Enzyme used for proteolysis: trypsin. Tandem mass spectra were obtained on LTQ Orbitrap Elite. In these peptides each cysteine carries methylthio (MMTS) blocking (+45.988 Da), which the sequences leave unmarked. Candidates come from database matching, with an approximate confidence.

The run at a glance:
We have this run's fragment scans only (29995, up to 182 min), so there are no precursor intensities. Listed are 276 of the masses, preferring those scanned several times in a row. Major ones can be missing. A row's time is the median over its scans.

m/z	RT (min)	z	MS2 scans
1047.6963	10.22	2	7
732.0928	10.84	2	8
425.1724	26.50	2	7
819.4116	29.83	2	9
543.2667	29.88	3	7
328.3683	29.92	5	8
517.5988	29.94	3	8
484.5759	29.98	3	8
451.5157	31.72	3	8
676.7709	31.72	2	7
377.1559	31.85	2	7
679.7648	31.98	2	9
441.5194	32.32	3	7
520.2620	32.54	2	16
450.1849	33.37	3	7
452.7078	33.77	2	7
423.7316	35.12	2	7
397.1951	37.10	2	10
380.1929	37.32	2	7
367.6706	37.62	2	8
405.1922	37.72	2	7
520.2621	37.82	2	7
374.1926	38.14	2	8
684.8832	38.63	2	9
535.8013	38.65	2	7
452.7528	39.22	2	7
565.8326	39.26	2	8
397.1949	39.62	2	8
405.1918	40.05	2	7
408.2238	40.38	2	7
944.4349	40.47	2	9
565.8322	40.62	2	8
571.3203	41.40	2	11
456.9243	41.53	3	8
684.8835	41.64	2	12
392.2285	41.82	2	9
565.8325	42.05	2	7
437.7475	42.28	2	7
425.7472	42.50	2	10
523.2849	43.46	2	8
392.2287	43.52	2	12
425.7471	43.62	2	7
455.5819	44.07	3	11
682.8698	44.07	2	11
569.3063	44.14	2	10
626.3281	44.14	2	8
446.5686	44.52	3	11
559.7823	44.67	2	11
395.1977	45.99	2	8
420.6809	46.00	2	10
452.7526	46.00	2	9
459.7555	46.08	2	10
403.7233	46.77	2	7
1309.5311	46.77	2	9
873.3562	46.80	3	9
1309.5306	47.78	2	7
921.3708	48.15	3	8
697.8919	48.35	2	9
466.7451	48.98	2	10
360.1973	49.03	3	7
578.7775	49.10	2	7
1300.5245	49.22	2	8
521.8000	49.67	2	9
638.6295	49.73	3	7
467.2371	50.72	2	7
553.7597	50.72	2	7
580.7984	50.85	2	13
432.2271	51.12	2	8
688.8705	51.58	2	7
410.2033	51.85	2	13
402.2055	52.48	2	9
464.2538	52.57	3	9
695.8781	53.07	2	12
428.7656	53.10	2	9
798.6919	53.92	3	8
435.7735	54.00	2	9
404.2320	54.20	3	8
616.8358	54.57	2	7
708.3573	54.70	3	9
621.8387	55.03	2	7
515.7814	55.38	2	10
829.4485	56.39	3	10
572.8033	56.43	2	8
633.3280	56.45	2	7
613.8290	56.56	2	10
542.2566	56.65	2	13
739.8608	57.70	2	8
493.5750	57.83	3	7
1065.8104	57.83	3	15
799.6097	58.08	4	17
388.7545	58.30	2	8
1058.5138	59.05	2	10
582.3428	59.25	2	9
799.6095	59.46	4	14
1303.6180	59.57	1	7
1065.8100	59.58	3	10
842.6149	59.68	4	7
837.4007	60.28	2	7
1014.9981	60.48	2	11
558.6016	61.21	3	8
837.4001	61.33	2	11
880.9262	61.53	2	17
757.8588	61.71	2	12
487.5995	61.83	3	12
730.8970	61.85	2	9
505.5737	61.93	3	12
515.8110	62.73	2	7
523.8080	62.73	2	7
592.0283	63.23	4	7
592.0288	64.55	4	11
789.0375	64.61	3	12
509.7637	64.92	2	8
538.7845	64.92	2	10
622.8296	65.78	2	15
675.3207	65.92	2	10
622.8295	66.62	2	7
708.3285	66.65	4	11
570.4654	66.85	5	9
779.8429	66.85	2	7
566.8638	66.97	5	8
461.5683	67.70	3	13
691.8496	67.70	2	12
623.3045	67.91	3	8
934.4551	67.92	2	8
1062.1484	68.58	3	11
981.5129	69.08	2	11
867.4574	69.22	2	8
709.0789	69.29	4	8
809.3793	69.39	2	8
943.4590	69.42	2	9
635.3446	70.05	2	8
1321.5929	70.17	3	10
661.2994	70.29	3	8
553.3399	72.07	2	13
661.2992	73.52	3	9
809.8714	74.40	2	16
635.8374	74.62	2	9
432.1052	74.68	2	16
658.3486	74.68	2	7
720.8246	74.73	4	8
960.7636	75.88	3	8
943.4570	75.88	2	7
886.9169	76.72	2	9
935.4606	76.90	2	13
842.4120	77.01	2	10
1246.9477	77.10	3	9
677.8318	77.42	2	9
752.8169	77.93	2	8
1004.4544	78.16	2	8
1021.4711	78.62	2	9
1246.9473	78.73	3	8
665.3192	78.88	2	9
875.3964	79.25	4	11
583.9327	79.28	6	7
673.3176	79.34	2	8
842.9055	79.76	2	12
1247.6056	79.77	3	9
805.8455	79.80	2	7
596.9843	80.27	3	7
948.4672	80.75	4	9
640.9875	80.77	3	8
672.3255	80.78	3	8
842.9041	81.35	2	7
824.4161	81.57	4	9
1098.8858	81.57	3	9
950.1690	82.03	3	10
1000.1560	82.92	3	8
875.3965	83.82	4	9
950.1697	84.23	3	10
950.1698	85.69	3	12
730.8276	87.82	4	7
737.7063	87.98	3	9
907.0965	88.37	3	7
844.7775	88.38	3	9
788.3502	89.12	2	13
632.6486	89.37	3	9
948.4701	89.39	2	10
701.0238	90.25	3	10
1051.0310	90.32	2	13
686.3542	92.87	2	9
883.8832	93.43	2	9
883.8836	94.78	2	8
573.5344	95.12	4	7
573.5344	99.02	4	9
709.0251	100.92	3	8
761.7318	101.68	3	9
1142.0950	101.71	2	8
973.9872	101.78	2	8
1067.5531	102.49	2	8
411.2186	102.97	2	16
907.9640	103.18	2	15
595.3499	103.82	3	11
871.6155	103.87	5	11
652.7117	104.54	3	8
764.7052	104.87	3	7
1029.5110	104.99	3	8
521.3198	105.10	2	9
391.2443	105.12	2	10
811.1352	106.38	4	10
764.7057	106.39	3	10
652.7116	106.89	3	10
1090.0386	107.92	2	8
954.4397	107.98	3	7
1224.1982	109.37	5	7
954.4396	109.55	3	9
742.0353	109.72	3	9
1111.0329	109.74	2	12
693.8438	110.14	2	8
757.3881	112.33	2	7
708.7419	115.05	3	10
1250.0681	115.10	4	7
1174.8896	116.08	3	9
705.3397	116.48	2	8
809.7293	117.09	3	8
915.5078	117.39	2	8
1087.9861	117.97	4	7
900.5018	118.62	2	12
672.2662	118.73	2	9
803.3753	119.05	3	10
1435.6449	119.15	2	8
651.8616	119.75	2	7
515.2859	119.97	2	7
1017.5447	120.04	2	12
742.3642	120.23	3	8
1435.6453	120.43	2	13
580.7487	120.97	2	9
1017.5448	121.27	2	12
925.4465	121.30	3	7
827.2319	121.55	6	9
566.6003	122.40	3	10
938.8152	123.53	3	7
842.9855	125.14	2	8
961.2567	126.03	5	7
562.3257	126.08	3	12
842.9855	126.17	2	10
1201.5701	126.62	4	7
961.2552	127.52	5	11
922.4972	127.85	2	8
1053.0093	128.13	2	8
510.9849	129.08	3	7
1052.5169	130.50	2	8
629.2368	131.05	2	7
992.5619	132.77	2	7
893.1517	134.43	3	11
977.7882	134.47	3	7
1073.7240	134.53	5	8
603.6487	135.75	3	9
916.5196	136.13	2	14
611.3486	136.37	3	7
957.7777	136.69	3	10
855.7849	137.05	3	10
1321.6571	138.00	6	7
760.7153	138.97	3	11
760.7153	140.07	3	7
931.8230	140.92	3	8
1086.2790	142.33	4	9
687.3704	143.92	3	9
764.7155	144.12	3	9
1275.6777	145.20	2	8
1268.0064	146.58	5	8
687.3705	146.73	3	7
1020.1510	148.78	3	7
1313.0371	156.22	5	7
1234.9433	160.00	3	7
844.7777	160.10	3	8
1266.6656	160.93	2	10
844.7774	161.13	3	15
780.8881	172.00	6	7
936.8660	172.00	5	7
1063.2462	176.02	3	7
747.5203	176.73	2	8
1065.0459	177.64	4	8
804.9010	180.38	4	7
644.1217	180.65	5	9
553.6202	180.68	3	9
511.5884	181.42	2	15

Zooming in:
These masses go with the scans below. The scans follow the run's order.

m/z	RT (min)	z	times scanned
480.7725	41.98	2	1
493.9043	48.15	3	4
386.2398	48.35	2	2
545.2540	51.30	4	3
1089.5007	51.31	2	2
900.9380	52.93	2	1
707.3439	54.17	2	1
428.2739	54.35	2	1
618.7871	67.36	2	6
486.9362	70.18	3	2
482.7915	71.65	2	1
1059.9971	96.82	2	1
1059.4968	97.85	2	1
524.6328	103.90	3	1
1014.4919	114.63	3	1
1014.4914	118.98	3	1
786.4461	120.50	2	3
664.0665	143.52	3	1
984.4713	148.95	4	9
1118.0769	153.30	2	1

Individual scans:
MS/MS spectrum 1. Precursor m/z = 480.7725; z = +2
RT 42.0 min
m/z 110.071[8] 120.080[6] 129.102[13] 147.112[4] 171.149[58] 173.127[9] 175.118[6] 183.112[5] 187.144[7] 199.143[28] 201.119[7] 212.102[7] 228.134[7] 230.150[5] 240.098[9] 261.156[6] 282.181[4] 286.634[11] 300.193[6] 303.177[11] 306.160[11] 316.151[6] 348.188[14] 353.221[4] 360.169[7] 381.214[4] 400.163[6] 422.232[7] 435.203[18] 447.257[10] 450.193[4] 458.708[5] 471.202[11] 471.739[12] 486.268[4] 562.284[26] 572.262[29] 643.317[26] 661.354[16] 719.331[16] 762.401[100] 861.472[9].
Peptide call: VVTVDVSNK
How sure: confident, 99%
Identified fragments: 129.102: y1-H2O; 147.112: y1; 171.149: a2; 199.143: b2; 261.156: y2; 282.181: b3-H2O; 300.193: b3; 316.151: int. TVD; 348.188: y3; 422.232: y8-H2O²⁺; 447.257: y4; 562.284: y5; 661.354: y6; 762.401: y7; 861.472: y8

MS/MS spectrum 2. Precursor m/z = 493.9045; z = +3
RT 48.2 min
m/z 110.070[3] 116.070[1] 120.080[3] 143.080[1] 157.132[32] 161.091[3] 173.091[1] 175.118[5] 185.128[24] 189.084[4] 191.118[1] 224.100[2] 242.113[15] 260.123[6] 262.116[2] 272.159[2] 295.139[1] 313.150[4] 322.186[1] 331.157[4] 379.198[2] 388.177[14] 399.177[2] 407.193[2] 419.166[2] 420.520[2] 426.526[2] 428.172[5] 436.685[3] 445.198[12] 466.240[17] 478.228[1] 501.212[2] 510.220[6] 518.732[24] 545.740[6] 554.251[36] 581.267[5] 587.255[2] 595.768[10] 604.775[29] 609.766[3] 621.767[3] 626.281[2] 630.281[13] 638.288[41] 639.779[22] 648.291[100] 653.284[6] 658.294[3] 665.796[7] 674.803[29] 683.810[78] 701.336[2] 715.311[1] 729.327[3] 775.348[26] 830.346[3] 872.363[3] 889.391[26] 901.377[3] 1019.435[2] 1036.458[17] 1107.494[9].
Peptide call: IASTAFNHGDGSFR
How sure: leaning, 75%
Also possible: none of these, doubtful, 25%
Identified fragments: 110.070: immonium H; 120.080: immonium F; 157.132: a2; 173.091: int. TA; 175.118: y1; 185.128: b2; 242.113: int. AST-H2O; 260.123: int. AST; 262.116: int. FN; 272.159: b3; 322.186: y2; 388.177: y7²⁺; 399.177: int. FNH; 407.193: int. STAF; 436.685: y8-NH3²⁺; 445.198: y8²⁺; 466.240: y4; 510.220: y9-NH3²⁺; 518.732: y9²⁺; 545.740: y10-NH3²⁺; 554.251: y10²⁺; 581.267: y5; 595.768: y11-H2O²⁺; 604.775: y11²⁺; 638.288: y6; 639.779: y12-NH3²⁺; 648.291: y12²⁺; 674.803: y13-H2O²⁺; 683.810: y13²⁺; 775.348: y7; 872.363: y8-NH3; 889.391: y8; 1019.435: y9-NH3; 1036.458: y9; 1107.494: y10

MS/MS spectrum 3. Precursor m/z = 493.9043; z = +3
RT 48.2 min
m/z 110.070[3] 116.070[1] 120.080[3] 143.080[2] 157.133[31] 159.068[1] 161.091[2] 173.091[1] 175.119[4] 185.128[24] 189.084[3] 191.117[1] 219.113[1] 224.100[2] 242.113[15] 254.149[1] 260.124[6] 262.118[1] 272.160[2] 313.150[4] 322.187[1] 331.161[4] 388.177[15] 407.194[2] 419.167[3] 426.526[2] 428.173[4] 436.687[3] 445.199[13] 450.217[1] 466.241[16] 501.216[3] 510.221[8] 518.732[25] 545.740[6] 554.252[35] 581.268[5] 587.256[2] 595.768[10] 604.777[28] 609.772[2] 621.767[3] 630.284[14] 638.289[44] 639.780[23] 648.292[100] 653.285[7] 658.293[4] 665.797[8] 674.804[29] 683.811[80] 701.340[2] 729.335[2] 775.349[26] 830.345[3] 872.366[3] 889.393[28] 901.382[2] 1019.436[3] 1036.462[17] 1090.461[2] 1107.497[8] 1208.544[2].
Peptide call: IASTAFNHGDGSFR
How sure: leaning, 75%
Also possible: none of these, doubtful, 25%
Identified fragments: 110.070: immonium H; 120.080: immonium F; 157.133: a2; 173.091: int. TA; 175.119: y1; 185.128: b2; 191.117: int. AF-CO; 219.113: int. AF; 242.113: int. AST-H2O; 254.149: b3-H2O; 260.124: int. AST; 262.118: int. FN; 272.160: b3; 322.187: y2; 331.161: int. ASTA; 388.177: y7²⁺; 407.194: int. STAF; 436.687: y8-NH3²⁺; 445.199: y8²⁺; 450.217: b9²⁺; 466.241: y4; 510.221: y9-NH3²⁺; 518.732: y9²⁺; 545.740: y10-NH3²⁺; 554.252: y10²⁺; 581.268: y5; 595.768: y11-H2O²⁺; 604.777: y11²⁺; 638.289: y6; 639.780: y12-NH3²⁺; 648.292: y12²⁺; 674.804: y13-H2O²⁺; 683.811: y13²⁺; 775.349: y7; 872.366: y8-NH3; 889.393: y8; 1019.436: y9-NH3; 1036.462: y9; 1090.461: y10-NH3; 1107.497: y10; 1208.544: y11

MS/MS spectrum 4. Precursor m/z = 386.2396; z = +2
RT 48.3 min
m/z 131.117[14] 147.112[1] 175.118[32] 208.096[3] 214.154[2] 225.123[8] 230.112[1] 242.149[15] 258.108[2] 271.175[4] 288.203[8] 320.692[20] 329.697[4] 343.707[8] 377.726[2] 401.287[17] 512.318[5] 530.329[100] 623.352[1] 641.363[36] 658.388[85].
Peptide call: IAGEILR
How sure: fairly confident, 95%
Identified fragments: 175.118: y1; 214.154: a3; 242.149: b3; 258.108: int. AGE; 271.175: y2-NH3; 288.203: y2; 320.692: y6-H2O²⁺; 329.697: y6²⁺; 377.726: precursor-NH3²⁺; 401.287: y3; 512.318: y4-H2O; 530.329: y4; 641.363: y6-NH3; 658.388: y6

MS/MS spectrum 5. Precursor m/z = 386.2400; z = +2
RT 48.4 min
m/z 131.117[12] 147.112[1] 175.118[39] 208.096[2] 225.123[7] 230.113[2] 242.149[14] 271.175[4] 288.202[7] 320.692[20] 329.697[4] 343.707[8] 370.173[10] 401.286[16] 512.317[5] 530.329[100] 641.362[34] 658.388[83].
The same precursor as scan 4 and at about the same time. Recurring here: scan 4's b3, y1, y2, y3, y4, y6 and y6²⁺.
Peptide call: IAGEILR
How sure: fairly confident, 95%
Identified fragments: 175.118: y1; 242.149: b3; 271.175: y2-NH3; 288.202: y2; 320.692: y6-H2O²⁺; 329.697: y6²⁺; 401.286: y3; 512.317: y4-H2O; 530.329: y4; 641.362: y6-NH3; 658.388: y6

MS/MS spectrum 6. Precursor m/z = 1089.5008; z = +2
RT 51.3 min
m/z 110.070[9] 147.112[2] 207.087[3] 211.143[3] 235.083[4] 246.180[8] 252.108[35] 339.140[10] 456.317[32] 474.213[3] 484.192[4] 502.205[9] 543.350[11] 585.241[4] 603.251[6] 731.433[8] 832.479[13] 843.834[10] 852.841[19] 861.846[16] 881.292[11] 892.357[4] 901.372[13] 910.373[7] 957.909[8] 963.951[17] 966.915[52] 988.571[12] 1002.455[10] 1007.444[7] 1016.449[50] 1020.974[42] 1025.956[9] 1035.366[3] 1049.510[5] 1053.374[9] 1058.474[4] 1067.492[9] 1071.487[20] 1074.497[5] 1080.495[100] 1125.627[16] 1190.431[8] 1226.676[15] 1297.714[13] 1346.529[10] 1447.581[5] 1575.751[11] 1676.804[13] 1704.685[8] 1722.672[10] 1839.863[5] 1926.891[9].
Peptide call: HNSYTCEATHK[+27.9949]TSTSPIVK
How sure: fairly confident, 90%
Identified fragments: 110.070: immonium H; 147.112: y1; 211.143: int. PI; 235.083: b2-NH3; 246.180: y2; 252.108: b2; 339.140: b3; 456.317: y4; 474.213: a4; 484.192: b4-H2O; 502.205: b4; 543.350: y5; 585.241: b5-H2O; 603.251: b5; 731.433: y7; 832.479: y8; 852.841: b15-H2O²⁺; 861.846: b15²⁺; 881.292: b7; 901.372: b16-H2O²⁺; 910.373: b16²⁺; 957.909: b17-H2O²⁺; 963.951: y17²⁺; 966.915: b17²⁺; 988.571: y9; 1007.444: b18-H2O²⁺; 1016.449: b18²⁺; 1020.974: y18²⁺; 1035.366: b9-H2O; 1053.374: b9; 1080.495: precursor-H2O²⁺; 1125.627: y10; 1190.431: b10; 1226.676: y11; 1297.714: y12; 1346.529: b11; 1447.581: b12; 1575.751: y14; 1676.804: y15; 1704.685: b15-H2O; 1722.672: b15; 1839.863: y16; 1926.891: y17

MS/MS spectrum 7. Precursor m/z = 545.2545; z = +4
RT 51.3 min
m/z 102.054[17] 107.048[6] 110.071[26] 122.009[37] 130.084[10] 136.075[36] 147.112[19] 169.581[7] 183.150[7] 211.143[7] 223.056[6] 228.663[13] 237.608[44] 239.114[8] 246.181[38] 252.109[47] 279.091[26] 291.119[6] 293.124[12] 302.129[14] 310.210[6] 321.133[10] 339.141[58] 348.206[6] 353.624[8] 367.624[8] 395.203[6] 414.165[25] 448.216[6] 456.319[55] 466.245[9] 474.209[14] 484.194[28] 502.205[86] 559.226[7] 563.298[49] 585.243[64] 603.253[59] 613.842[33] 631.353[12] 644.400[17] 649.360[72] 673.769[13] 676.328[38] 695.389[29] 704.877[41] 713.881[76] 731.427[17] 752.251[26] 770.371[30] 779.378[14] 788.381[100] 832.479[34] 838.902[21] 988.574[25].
Same neutral mass as scan 6, in a different charge state and at about the same time. The peaks in common include scan 6's b4, b5, y1, y2, y4, y7, y8 and y9.
Peptide call: HNSYTCEATHK[+27.9949]TSTSPIVK
How sure: fairly confident, 90%
Identified fragments: 102.054: immonium E; 110.071: immonium H; 130.084: y1-NH3; 136.075: immonium Y; 147.112: y1; 183.150: int. PI-CO; 211.143: int. PI; 228.663: y4²⁺; 239.114: int. TH; 246.181: y2; 252.109: b2; 293.124: b5-H2O²⁺; 302.129: b5²⁺; 310.210: int. PIV; 321.133: b3-H2O; 339.141: b3; 367.624: b6-H2O²⁺; 395.203: int. THK[+27.9949]; 456.319: y4; 466.245: int. ATHK[+27.9949]; 474.209: a4; 484.194: b4-H2O; 502.205: b4; 585.243: b5-H2O; 603.253: b5; 613.842: y11²⁺; 644.400: y6; 649.360: y12²⁺; 673.769: b11²⁺; 704.877: y13-H2O²⁺; 713.881: y13²⁺; 731.427: y7; 752.251: b6; 779.378: y14-H2O²⁺; 788.381: y14²⁺; 832.479: y8; 838.902: y15²⁺; 988.574: y9

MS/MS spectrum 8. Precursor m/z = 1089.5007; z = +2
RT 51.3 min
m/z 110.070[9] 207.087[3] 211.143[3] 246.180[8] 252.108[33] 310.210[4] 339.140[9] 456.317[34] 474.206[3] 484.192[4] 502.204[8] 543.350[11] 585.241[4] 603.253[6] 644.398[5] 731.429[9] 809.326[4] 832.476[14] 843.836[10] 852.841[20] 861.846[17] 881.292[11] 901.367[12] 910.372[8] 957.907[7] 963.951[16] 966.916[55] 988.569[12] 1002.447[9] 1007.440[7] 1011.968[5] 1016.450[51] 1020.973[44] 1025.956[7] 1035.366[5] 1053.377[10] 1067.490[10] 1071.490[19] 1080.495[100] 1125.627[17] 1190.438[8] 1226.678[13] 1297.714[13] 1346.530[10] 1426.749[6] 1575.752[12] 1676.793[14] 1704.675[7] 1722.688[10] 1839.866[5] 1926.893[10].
Same precursor as scan 6 and at about the same time. Shared peaks include that scan's y11, y12, y14, y15, y16, y17, y17²⁺ and y18²⁺.
Peptide call: HNSYTCEATHK[+27.9949]TSTSPIVK
How sure: fairly confident, 90%
Identified fragments: 110.070: immonium H; 211.143: int. PI; 246.180: y2; 252.108: b2; 310.210: int. PIV; 339.140: b3; 456.317: y4; 484.192: b4-H2O; 502.204: b4; 543.350: y5; 585.241: b5-H2O; 603.253: b5; 644.398: y6; 731.429: y7; 809.326: b14-H2O²⁺; 832.476: y8; 852.841: b15-H2O²⁺; 861.846: b15²⁺; 881.292: b7; 901.367: b16-H2O²⁺; 910.372: b16²⁺; 957.907: b17-H2O²⁺; 963.951: y17²⁺; 966.916: b17²⁺; 988.569: y9; 1007.440: b18-H2O²⁺; 1011.968: y18-H2O²⁺; 1016.450: b18²⁺; 1020.973: y18²⁺; 1035.366: b9-H2O; 1053.377: b9; 1080.495: precursor-H2O²⁺; 1125.627: y10; 1190.438: b10; 1226.678: y11; 1297.714: y12; 1346.530: b11; 1426.749: y13; 1575.752: y14; 1676.793: y15; 1704.675: b15-H2O; 1722.688: b15; 1839.866: y16; 1926.893: y17

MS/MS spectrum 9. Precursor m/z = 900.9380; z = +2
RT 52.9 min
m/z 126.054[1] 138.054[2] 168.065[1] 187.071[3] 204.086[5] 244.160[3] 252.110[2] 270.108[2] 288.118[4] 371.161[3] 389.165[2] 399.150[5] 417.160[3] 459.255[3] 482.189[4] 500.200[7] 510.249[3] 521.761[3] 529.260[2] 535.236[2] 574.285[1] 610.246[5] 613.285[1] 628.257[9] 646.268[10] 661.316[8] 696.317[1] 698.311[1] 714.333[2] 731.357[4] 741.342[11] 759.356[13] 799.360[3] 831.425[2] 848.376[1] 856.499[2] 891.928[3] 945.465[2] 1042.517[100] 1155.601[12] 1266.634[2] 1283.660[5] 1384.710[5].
Peptide call: ETGETQIPNAVSDNTPK
How sure: confident, 99%
Identified fragments: 187.071: int. GE; 270.108: b3-H2O; 288.118: b3; 389.165: a4; 399.150: b4-H2O; 417.160: b4; 459.255: y4; 500.200: b5-H2O; 521.761: y10²⁺; 574.285: y5; 628.257: b6-H2O; 646.268: b6; 661.316: y6; 731.357: a7; 741.342: b7-H2O; 759.356: b7; 831.425: y8; 891.928: precursor-H2O²⁺; 945.465: y9; 1042.517: y10; 1155.601: y11; 1266.634: y12-NH3; 1283.660: y12; 1384.710: y13

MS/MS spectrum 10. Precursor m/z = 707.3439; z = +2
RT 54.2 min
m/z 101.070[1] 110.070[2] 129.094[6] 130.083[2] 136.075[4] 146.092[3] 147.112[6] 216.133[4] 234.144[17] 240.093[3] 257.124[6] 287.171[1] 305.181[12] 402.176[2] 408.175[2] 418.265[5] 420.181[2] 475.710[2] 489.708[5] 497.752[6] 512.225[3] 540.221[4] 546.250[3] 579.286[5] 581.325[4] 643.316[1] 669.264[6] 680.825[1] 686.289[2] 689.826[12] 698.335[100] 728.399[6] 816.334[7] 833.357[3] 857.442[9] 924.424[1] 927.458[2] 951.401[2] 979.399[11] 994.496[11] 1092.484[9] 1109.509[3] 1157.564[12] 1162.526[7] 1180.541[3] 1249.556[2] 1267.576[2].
Peptide call: QQYHEFYLASK
How sure: confident, 99%
Identified fragments: 101.070: a1; 110.070: immonium H; 136.075: immonium Y; 147.112: y1; 216.133: y2-H2O; 234.144: y2; 240.093: b2-NH3; 257.124: b2; 287.171: y3-H2O; 305.181: y3; 402.176: b3-H2O; 408.175: b6-H2O²⁺; 418.265: y4; 420.181: b3; 489.708: b7-H2O²⁺; 497.752: y8²⁺; 540.221: b4-NH3; 546.250: b8-H2O²⁺; 579.286: y9²⁺; 581.325: y5; 643.316: y10²⁺; 669.264: b5-NH3; 686.289: b5; 698.335: precursor-H2O²⁺; 728.399: y6; 816.334: b6-NH3; 833.357: b6; 857.442: y7; 979.399: b7-NH3; 994.496: y8; 1092.484: b8-NH3; 1109.509: b8; 1157.564: y9; 1162.526: b9-H2O; 1180.541: b9; 1249.556: b10-H2O; 1267.576: b10

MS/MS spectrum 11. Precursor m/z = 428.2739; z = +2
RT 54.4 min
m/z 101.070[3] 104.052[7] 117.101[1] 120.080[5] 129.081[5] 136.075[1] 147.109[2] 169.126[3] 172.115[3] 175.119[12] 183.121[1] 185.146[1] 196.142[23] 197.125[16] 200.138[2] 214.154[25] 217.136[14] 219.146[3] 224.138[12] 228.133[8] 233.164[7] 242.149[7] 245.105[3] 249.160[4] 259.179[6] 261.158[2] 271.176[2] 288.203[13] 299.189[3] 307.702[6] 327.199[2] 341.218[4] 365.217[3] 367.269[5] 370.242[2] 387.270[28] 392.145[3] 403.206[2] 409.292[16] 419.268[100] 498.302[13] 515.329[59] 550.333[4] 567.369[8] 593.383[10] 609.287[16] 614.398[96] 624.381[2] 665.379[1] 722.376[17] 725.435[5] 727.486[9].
Peptide call: QIVQVLR
How sure: confident, 99%
Identified fragments: 101.070: a1; 175.119: y1; 200.138: int. VQ-CO; 214.154: a2; 224.138: b2-H2O; 228.133: int. VQ; 242.149: b2; 271.176: y2-NH3; 288.203: y2; 299.189: y5-NH3²⁺; 307.702: y5²⁺; 341.218: b3; 370.242: y3-NH3; 387.270: y3; 419.268: precursor-H2O²⁺; 498.302: y4-NH3; 515.329: y4; 550.333: b5-H2O; 614.398: y5; 727.486: y6

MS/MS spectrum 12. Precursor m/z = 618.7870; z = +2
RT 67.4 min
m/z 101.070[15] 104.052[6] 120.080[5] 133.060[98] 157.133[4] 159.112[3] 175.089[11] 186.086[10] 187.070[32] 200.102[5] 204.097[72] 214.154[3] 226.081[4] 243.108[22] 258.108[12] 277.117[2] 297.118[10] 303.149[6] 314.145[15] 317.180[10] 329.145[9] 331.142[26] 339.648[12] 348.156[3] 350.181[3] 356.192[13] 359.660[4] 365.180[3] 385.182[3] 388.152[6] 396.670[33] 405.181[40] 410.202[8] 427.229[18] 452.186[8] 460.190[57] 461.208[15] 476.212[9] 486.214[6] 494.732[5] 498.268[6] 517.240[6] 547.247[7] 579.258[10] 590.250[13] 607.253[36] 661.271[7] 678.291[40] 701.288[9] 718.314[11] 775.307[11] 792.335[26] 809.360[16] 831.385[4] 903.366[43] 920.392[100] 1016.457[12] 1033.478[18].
Peptide call: MAQEFANQLAN
How sure: confident, 99%
Identified fragments: 101.070: immonium Q; 104.052: immonium M; 120.080: immonium F; 133.060: y1; 175.089: a2; 186.086: y2-H2O; 187.070: y2-NH3; 200.102: int. AQ; 204.097: y2; 243.108: int. NQ; 258.108: int. QE; 277.117: int. EF; 303.149: a3; 314.145: int. ANQ; 317.180: y3; 329.145: int. AQE; 331.142: b3; 348.156: int. EFA; 356.192: int. NQL; 427.229: y4-H2O; 460.190: b4; 476.212: int. AQEF; 579.258: a5; 607.253: b5; 661.271: b6-NH3; 678.291: b6; 775.307: b7-NH3; 792.335: b7; 903.366: b8-NH3; 920.392: b8; 1016.457: b9-NH3; 1033.478: b9

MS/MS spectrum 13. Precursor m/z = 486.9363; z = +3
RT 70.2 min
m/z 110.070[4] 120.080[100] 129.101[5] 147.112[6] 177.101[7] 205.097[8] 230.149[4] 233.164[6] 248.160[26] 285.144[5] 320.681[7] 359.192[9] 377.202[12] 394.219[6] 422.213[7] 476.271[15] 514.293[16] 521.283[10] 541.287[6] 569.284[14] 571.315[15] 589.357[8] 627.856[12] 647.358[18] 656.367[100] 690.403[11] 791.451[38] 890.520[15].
Peptide call: FGLNHVTTLVETK
How sure: confident, 99%
Identified fragments: 110.070: immonium H; 120.080: immonium F; 129.101: y1-H2O; 147.112: y1; 177.101: a2; 205.097: b2; 230.149: y2-H2O; 248.160: y2; 285.144: b5²⁺; 359.192: y3-H2O; 377.202: y3; 422.213: int. GLNH; 476.271: y4; 514.293: y9²⁺; 541.287: a5; 569.284: b5; 571.315: y10²⁺; 589.357: y5; 627.856: y11²⁺; 647.358: y12-H2O²⁺; 656.367: y12²⁺; 690.403: y6; 791.451: y7; 890.520: y8

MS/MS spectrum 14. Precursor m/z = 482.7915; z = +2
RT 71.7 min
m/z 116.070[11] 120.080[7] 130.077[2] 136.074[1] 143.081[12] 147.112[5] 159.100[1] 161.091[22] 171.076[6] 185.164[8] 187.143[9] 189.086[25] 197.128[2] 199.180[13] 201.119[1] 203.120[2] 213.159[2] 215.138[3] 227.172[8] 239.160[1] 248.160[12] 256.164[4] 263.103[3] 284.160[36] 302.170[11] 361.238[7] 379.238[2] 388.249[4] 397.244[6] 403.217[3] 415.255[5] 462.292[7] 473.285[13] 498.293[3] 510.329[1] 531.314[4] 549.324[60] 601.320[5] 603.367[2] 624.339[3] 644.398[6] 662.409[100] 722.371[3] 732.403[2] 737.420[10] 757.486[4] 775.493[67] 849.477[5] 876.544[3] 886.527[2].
Peptide call: STILSTLTK isolated at M+1
How sure: confident, 99%
Identified fragments: 147.112: y1; 161.091: a2; 171.076: b2-H2O; 187.143: int. TI-CO; 189.086: b2; 197.128: int. TI-H2O; 215.138: int. TI; 248.160: y2; 284.160: b3-H2O; 302.170: b3; 388.249: y7²⁺; 397.244: b4-H2O; 403.217: int. STLT; 415.255: b4; 462.292: y4; 473.285: precursor-H2O²⁺; 531.314: y5-H2O; 549.324: y5; 644.398: y6-H2O; 662.409: y6; 757.486: y7-H2O; 775.493: y7; 876.544: y8

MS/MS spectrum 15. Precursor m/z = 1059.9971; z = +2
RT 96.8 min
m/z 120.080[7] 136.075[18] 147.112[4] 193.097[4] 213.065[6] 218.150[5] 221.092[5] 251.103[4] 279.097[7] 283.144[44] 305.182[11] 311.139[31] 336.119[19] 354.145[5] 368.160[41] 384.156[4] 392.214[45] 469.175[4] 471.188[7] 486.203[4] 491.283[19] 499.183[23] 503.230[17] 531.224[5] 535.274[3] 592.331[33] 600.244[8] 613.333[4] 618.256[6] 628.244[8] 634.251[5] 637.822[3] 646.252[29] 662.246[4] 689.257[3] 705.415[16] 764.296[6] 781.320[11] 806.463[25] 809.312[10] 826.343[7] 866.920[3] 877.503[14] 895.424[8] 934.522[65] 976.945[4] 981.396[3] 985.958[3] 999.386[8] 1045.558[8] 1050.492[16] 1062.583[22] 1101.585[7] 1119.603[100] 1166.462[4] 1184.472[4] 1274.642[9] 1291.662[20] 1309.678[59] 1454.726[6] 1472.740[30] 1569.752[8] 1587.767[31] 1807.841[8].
Peptide call: GHYFDYWGQGTTLTVSSAK isolated at M+1
How sure: leaning, 65%
Also possible: GHYFDYWGQ[+0.9840]GTTLTVSSAK, doubtful, 5%; none of these, doubtful, 30%
Identified fragments (top candidate): 120.080: immonium F; 136.075: immonium Y; 147.112: y1; 218.150: y2; 305.182: y3; 392.214: y4; 491.283: y5; 592.331: y6; 705.415: y7; 806.463: y8; 1050.492: precursor-H2O²⁺

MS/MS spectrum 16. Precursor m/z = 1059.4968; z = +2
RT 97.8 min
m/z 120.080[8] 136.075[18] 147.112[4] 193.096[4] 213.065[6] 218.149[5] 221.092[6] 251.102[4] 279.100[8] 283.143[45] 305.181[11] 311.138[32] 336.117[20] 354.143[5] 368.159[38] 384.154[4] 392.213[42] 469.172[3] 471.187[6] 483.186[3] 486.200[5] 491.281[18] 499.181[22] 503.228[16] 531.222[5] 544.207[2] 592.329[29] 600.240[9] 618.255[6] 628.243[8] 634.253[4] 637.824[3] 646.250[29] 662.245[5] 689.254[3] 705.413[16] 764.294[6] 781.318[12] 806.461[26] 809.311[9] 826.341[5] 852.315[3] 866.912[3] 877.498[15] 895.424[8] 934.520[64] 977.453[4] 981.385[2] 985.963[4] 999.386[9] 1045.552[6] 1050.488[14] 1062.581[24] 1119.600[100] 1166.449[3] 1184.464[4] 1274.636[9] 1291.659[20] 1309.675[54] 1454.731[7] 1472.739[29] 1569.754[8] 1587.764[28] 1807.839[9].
Peptide call: GHYFDYWGQGTTLTVSSAK
How sure: leaning, 75%
Also possible: none of these, doubtful, 25%
Identified fragments: 120.080: immonium F; 136.075: immonium Y; 147.112: y1; 218.149: y2; 305.181: y3; 392.213: y4; 491.281: y5; 592.329: y6; 705.413: y7; 806.461: y8; 1050.488: precursor-H2O²⁺

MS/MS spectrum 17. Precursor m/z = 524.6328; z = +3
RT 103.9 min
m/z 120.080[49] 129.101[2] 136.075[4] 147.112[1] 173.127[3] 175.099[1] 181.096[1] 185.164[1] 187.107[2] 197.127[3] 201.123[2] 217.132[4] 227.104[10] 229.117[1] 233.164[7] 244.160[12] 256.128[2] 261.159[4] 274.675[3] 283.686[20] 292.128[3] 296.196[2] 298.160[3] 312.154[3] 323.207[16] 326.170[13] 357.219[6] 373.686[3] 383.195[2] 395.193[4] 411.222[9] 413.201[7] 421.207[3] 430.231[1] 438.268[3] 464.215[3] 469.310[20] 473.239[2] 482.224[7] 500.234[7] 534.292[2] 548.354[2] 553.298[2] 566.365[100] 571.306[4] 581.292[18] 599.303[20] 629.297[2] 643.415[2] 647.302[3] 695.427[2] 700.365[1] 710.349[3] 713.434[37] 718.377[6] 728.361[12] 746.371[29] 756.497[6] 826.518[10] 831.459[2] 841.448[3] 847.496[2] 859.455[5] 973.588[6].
Peptide call: SLETPAFLAKNPVGK
How sure: fairly confident, 90%
Identified fragments: 120.080: immonium F; 129.101: y1-H2O; 147.112: y1; 173.127: a2; 187.107: y2-NH3; 197.127: int. PV; 201.123: b2; 233.164: int. FL-CO; 261.159: int. FL; 312.154: b3-H2O; 357.219: y7²⁺; 413.201: b4-H2O; 571.306: a6; 581.292: b6-H2O; 599.303: b6; 713.434: y7; 718.377: a7; 728.361: b7-H2O; 746.371: b7; 826.518: y8; 831.459: a8; 841.448: b8-H2O; 859.455: b8; 973.588: y9

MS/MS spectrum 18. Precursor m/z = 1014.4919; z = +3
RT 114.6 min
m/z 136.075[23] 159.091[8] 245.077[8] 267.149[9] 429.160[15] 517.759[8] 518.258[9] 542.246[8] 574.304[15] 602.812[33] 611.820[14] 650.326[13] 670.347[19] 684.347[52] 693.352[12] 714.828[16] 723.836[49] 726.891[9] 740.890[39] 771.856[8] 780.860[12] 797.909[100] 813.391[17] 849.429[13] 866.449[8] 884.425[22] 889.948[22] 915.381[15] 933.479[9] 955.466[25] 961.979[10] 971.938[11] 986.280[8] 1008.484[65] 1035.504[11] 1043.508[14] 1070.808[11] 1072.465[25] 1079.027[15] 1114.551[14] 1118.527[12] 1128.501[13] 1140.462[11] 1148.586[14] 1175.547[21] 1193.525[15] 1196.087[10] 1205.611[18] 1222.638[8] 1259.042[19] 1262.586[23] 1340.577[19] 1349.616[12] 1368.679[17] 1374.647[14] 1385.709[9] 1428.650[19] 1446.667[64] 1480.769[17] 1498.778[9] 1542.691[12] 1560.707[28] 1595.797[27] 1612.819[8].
Peptide call: QRPGQGLEWIGDIYPGSGSTNYNEKFK
How sure: tentative, 60%
Also possible: none of these, tentative, 40%
Identified fragments: 136.075: immonium Y; 159.091: immonium W; 517.759: b9-H2O²⁺; 518.258: b9-NH3²⁺; 574.304: b10-H2O²⁺; 602.812: b11-H2O²⁺; 611.820: b11²⁺; 714.828: y13²⁺; 849.429: b8-NH3; 866.449: b8; 884.425: b16²⁺; 1008.484: precursor-H2O³⁺; 1035.504: b9-NH3; 1043.508: y8; 1148.586: b10-NH3; 1205.611: b11-NH3; 1222.638: b11; 1374.647: b25²⁺; 1428.650: y13; 1595.797: b14-H2O

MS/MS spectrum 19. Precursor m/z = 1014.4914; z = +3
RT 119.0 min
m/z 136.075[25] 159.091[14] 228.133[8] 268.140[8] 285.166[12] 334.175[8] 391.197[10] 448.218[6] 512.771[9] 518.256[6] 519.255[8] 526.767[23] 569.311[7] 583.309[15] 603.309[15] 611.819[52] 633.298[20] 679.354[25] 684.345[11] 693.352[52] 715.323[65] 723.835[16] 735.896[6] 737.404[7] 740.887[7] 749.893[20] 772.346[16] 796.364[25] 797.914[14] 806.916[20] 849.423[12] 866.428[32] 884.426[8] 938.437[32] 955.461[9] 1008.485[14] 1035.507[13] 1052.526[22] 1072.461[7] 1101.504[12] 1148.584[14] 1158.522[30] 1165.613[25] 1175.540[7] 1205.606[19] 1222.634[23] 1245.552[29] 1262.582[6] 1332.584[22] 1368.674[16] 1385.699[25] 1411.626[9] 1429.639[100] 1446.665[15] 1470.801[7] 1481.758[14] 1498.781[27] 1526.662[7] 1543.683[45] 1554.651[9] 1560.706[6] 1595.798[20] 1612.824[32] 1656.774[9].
Peptide call: QRPGQGLEWIGDIYPGSGSTNYNEKFK
How sure: tentative, 60%
Also possible: none of these, tentative, 40%
Identified fragments: 136.075: immonium Y; 159.091: immonium W; 268.140: b2-NH3; 285.166: b2; 518.256: b9-NH3²⁺; 519.255: int. NEKF; 526.767: b9²⁺; 583.309: b10²⁺; 603.309: b11-NH3²⁺; 611.819: b11²⁺; 737.404: b7; 849.423: b8-NH3; 1008.485: precursor-H2O³⁺; 1035.507: b9-NH3; 1052.526: b9; 1148.584: b10-NH3; 1165.613: b10; 1205.606: b11-NH3; 1222.634: b11; 1595.798: b14-H2O

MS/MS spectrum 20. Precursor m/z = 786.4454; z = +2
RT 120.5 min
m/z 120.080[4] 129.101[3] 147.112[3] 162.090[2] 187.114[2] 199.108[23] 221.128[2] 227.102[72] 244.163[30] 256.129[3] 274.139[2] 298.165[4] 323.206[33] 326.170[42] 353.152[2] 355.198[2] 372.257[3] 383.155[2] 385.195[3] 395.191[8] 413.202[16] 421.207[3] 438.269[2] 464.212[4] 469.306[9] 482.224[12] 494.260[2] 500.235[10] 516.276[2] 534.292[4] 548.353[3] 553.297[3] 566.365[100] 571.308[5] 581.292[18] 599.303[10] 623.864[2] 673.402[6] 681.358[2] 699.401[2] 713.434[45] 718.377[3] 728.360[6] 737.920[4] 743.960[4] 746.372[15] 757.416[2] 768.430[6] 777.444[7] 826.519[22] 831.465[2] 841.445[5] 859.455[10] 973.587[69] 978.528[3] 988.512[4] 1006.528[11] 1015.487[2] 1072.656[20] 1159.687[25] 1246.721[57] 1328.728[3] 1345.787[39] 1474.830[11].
Same neutral mass as scan 17, in a different charge state, but 17 min later. Shared peaks include scan 17's b6, b7, b8, y1, y7, y8 and y9.
Peptide call: SLETPAFLAKNPVGK
How sure: fairly confident, 85%
Also possible: none of these, doubtful, 15%
Identified fragments: 120.080: immonium F; 129.101: y1-H2O; 147.112: y1; 413.202: b4-H2O; 571.308: a6; 581.292: b6-H2O; 599.303: b6; 713.434: y7; 718.377: a7; 728.360: b7-H2O; 746.372: b7; 777.444: precursor-H2O²⁺; 826.519: y8; 831.465: a8; 841.445: b8-H2O; 859.455: b8; 973.587: y9

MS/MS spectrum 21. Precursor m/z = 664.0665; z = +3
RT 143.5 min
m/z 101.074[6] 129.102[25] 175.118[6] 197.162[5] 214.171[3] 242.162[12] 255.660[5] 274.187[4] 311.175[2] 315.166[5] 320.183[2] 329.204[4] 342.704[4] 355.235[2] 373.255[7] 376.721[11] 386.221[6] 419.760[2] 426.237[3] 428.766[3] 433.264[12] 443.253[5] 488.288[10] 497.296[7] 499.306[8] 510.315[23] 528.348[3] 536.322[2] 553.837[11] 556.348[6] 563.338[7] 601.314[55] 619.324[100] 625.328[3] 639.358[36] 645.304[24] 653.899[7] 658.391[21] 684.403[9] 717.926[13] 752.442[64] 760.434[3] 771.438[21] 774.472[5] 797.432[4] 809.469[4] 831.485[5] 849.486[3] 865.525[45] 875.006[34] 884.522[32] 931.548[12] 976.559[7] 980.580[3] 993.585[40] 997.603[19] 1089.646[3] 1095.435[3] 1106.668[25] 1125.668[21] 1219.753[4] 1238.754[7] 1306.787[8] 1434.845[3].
Peptide call: KISNIQSILQILEHVVR
How sure: confident, 99%
Identified fragments: 175.118: y1; 255.660: y4²⁺; 274.187: y2; 311.175: y5-H2O²⁺; 315.166: int. ISN; 320.183: y5²⁺; 342.704: b6²⁺; 355.235: int. ILQ; 373.255: y3; 376.721: y6²⁺; 386.221: b7²⁺; 426.237: b4-NH3; 433.264: y7²⁺; 488.288: y8-H2O²⁺; 497.296: y8²⁺; 499.306: b9²⁺; 510.315: y4; 528.348: a5; 553.837: y9²⁺; 556.348: b5; 563.338: b10²⁺; 639.358: y5; 653.899: y11²⁺; 658.391: precursor-NH3³⁺; 684.403: b6; 717.926: y12²⁺; 752.442: y6; 771.438: b7; 774.472: y13²⁺; 809.469: b14²⁺; 831.485: y14²⁺; 865.525: y7; 875.006: y15²⁺; 884.522: b8; 931.548: y16²⁺; 976.559: y8-NH3; 980.580: b9-NH3; 993.585: y8; 997.603: b9; 1089.646: y9-NH3; 1106.668: y9; 1125.668: b10; 1219.753: y10; 1238.754: b11; 1306.787: y11; 1434.845: y12

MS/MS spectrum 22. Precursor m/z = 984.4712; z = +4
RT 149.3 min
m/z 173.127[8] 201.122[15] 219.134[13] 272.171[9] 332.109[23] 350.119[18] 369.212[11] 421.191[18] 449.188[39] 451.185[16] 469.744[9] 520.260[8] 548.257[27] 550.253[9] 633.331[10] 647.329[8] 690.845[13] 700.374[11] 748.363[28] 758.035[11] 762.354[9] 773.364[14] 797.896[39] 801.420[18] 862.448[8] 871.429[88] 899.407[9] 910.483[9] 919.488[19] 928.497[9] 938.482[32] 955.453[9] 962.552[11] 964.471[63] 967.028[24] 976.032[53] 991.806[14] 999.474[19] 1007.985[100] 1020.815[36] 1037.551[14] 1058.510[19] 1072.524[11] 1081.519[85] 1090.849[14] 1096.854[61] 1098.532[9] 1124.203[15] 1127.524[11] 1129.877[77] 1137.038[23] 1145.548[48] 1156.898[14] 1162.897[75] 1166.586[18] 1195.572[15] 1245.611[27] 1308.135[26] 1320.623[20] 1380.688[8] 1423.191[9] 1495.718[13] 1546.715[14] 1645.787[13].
Peptide call: VTCVVVDISKDDPEVQFSWFVDDVEVHTAQTQPR
How sure: confident, 99%
Identified fragments: 173.127: a2; 201.122: b2; 272.171: y2; 332.109: b3-H2O; 350.119: b3; 421.191: a4; 449.188: b4; 469.744: y8²⁺; 520.260: a5; 548.257: b5; 633.331: y11²⁺; 647.329: b6; 690.845: y12²⁺; 700.374: y6; 748.363: y13²⁺; 762.354: b7; 797.896: y14²⁺; 801.420: y7; 871.429: y15²⁺; 938.482: y8; 964.471: y16²⁺; 991.806: y25³⁺; 999.474: y17-NH3²⁺; 1007.985: y17²⁺; 1020.815: y26³⁺; 1037.551: y9; 1058.510: y27³⁺; 1072.524: y18-H2O²⁺; 1081.519: y18²⁺; 1096.854: y28³⁺; 1129.877: y29³⁺; 1137.038: y19-NH3²⁺; 1145.548: y19²⁺; 1162.897: y30³⁺; 1166.586: y10; 1308.135: y22²⁺; 1320.623: b12; 1380.688: y12; 1495.718: y13; 1546.715: b14; 1645.787: b15

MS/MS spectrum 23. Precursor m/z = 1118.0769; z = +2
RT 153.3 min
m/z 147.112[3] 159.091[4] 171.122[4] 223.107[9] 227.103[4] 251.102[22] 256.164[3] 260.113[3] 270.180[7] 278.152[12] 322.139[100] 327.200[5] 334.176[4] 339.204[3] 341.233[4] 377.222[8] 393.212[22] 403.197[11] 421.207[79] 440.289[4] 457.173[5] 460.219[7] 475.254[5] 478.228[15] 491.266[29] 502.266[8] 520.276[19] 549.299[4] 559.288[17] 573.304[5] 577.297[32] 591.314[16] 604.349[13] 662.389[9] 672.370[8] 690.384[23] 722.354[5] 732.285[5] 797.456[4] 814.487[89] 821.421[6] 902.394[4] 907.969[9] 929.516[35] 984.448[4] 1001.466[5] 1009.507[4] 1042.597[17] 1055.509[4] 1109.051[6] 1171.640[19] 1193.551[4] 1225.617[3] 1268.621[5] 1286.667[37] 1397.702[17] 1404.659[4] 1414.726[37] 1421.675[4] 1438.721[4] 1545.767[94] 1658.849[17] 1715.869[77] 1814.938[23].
Peptide call: SYAVVGIMQDEIDPLLNVMK
How sure: confident, 99%
Identified fragments: 147.112: y1; 223.107: a2; 251.102: b2; 256.164: int. VVG; 270.180: int. AVV; 278.152: y2; 322.139: b3; 327.200: int. LNV; 334.176: int. YAV; 377.222: y3; 393.212: a4; 403.197: b4-H2O; 421.207: b4; 440.289: int. LLNV; 491.266: y4; 502.266: b5-H2O; 520.276: b5; 549.299: a6; 559.288: b6-H2O; 577.297: b6; 604.349: y5; 662.389: a7; 672.370: b7-H2O; 690.384: b7; 797.456: y7-NH3; 814.487: y7; 821.421: b8; 907.969: y16²⁺; 929.516: y8; 1042.597: y9; 1171.640: y10; 1193.551: b11; 1286.667: y11; 1397.702: y12-NH3; 1414.726: y12; 1545.767: y13; 1658.849: y14; 1715.869: y15; 1814.938: y16

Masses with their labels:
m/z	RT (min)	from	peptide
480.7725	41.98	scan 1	VVTVDVSNK
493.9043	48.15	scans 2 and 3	IASTAFNHGDGSFR (uncertain)
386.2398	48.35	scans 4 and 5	IAGEILR
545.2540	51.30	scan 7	HNSYTCEATHK[+27.9949]TSTSPIVK
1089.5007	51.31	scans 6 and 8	HNSYTCEATHK[+27.9949]TSTSPIVK
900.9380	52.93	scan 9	ETGETQIPNAVSDNTPK
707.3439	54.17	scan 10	QQYHEFYLASK
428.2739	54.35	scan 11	QIVQVLR
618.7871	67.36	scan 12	MAQEFANQLAN
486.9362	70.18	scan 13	FGLNHVTTLVETK
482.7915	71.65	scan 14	STILSTLTK isolated at M+1
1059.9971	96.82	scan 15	GHYFDYWGQGTTLTVSSAK isolated at M+1 (uncertain)
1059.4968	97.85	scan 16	GHYFDYWGQGTTLTVSSAK (uncertain)
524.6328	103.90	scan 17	SLETPAFLAKNPVGK
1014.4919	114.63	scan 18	QRPGQGLEWIGDIYPGSGSTNYNEKFK (uncertain)
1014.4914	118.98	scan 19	QRPGQGLEWIGDIYPGSGSTNYNEKFK (uncertain)
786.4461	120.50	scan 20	SLETPAFLAKNPVGK
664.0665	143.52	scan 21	KISNIQSILQILEHVVR
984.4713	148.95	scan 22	VTCVVVDISKDDPEVQFSWFVDDVEVHTAQTQPR
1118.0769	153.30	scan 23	SYAVVGIMQDEIDPLLNVMK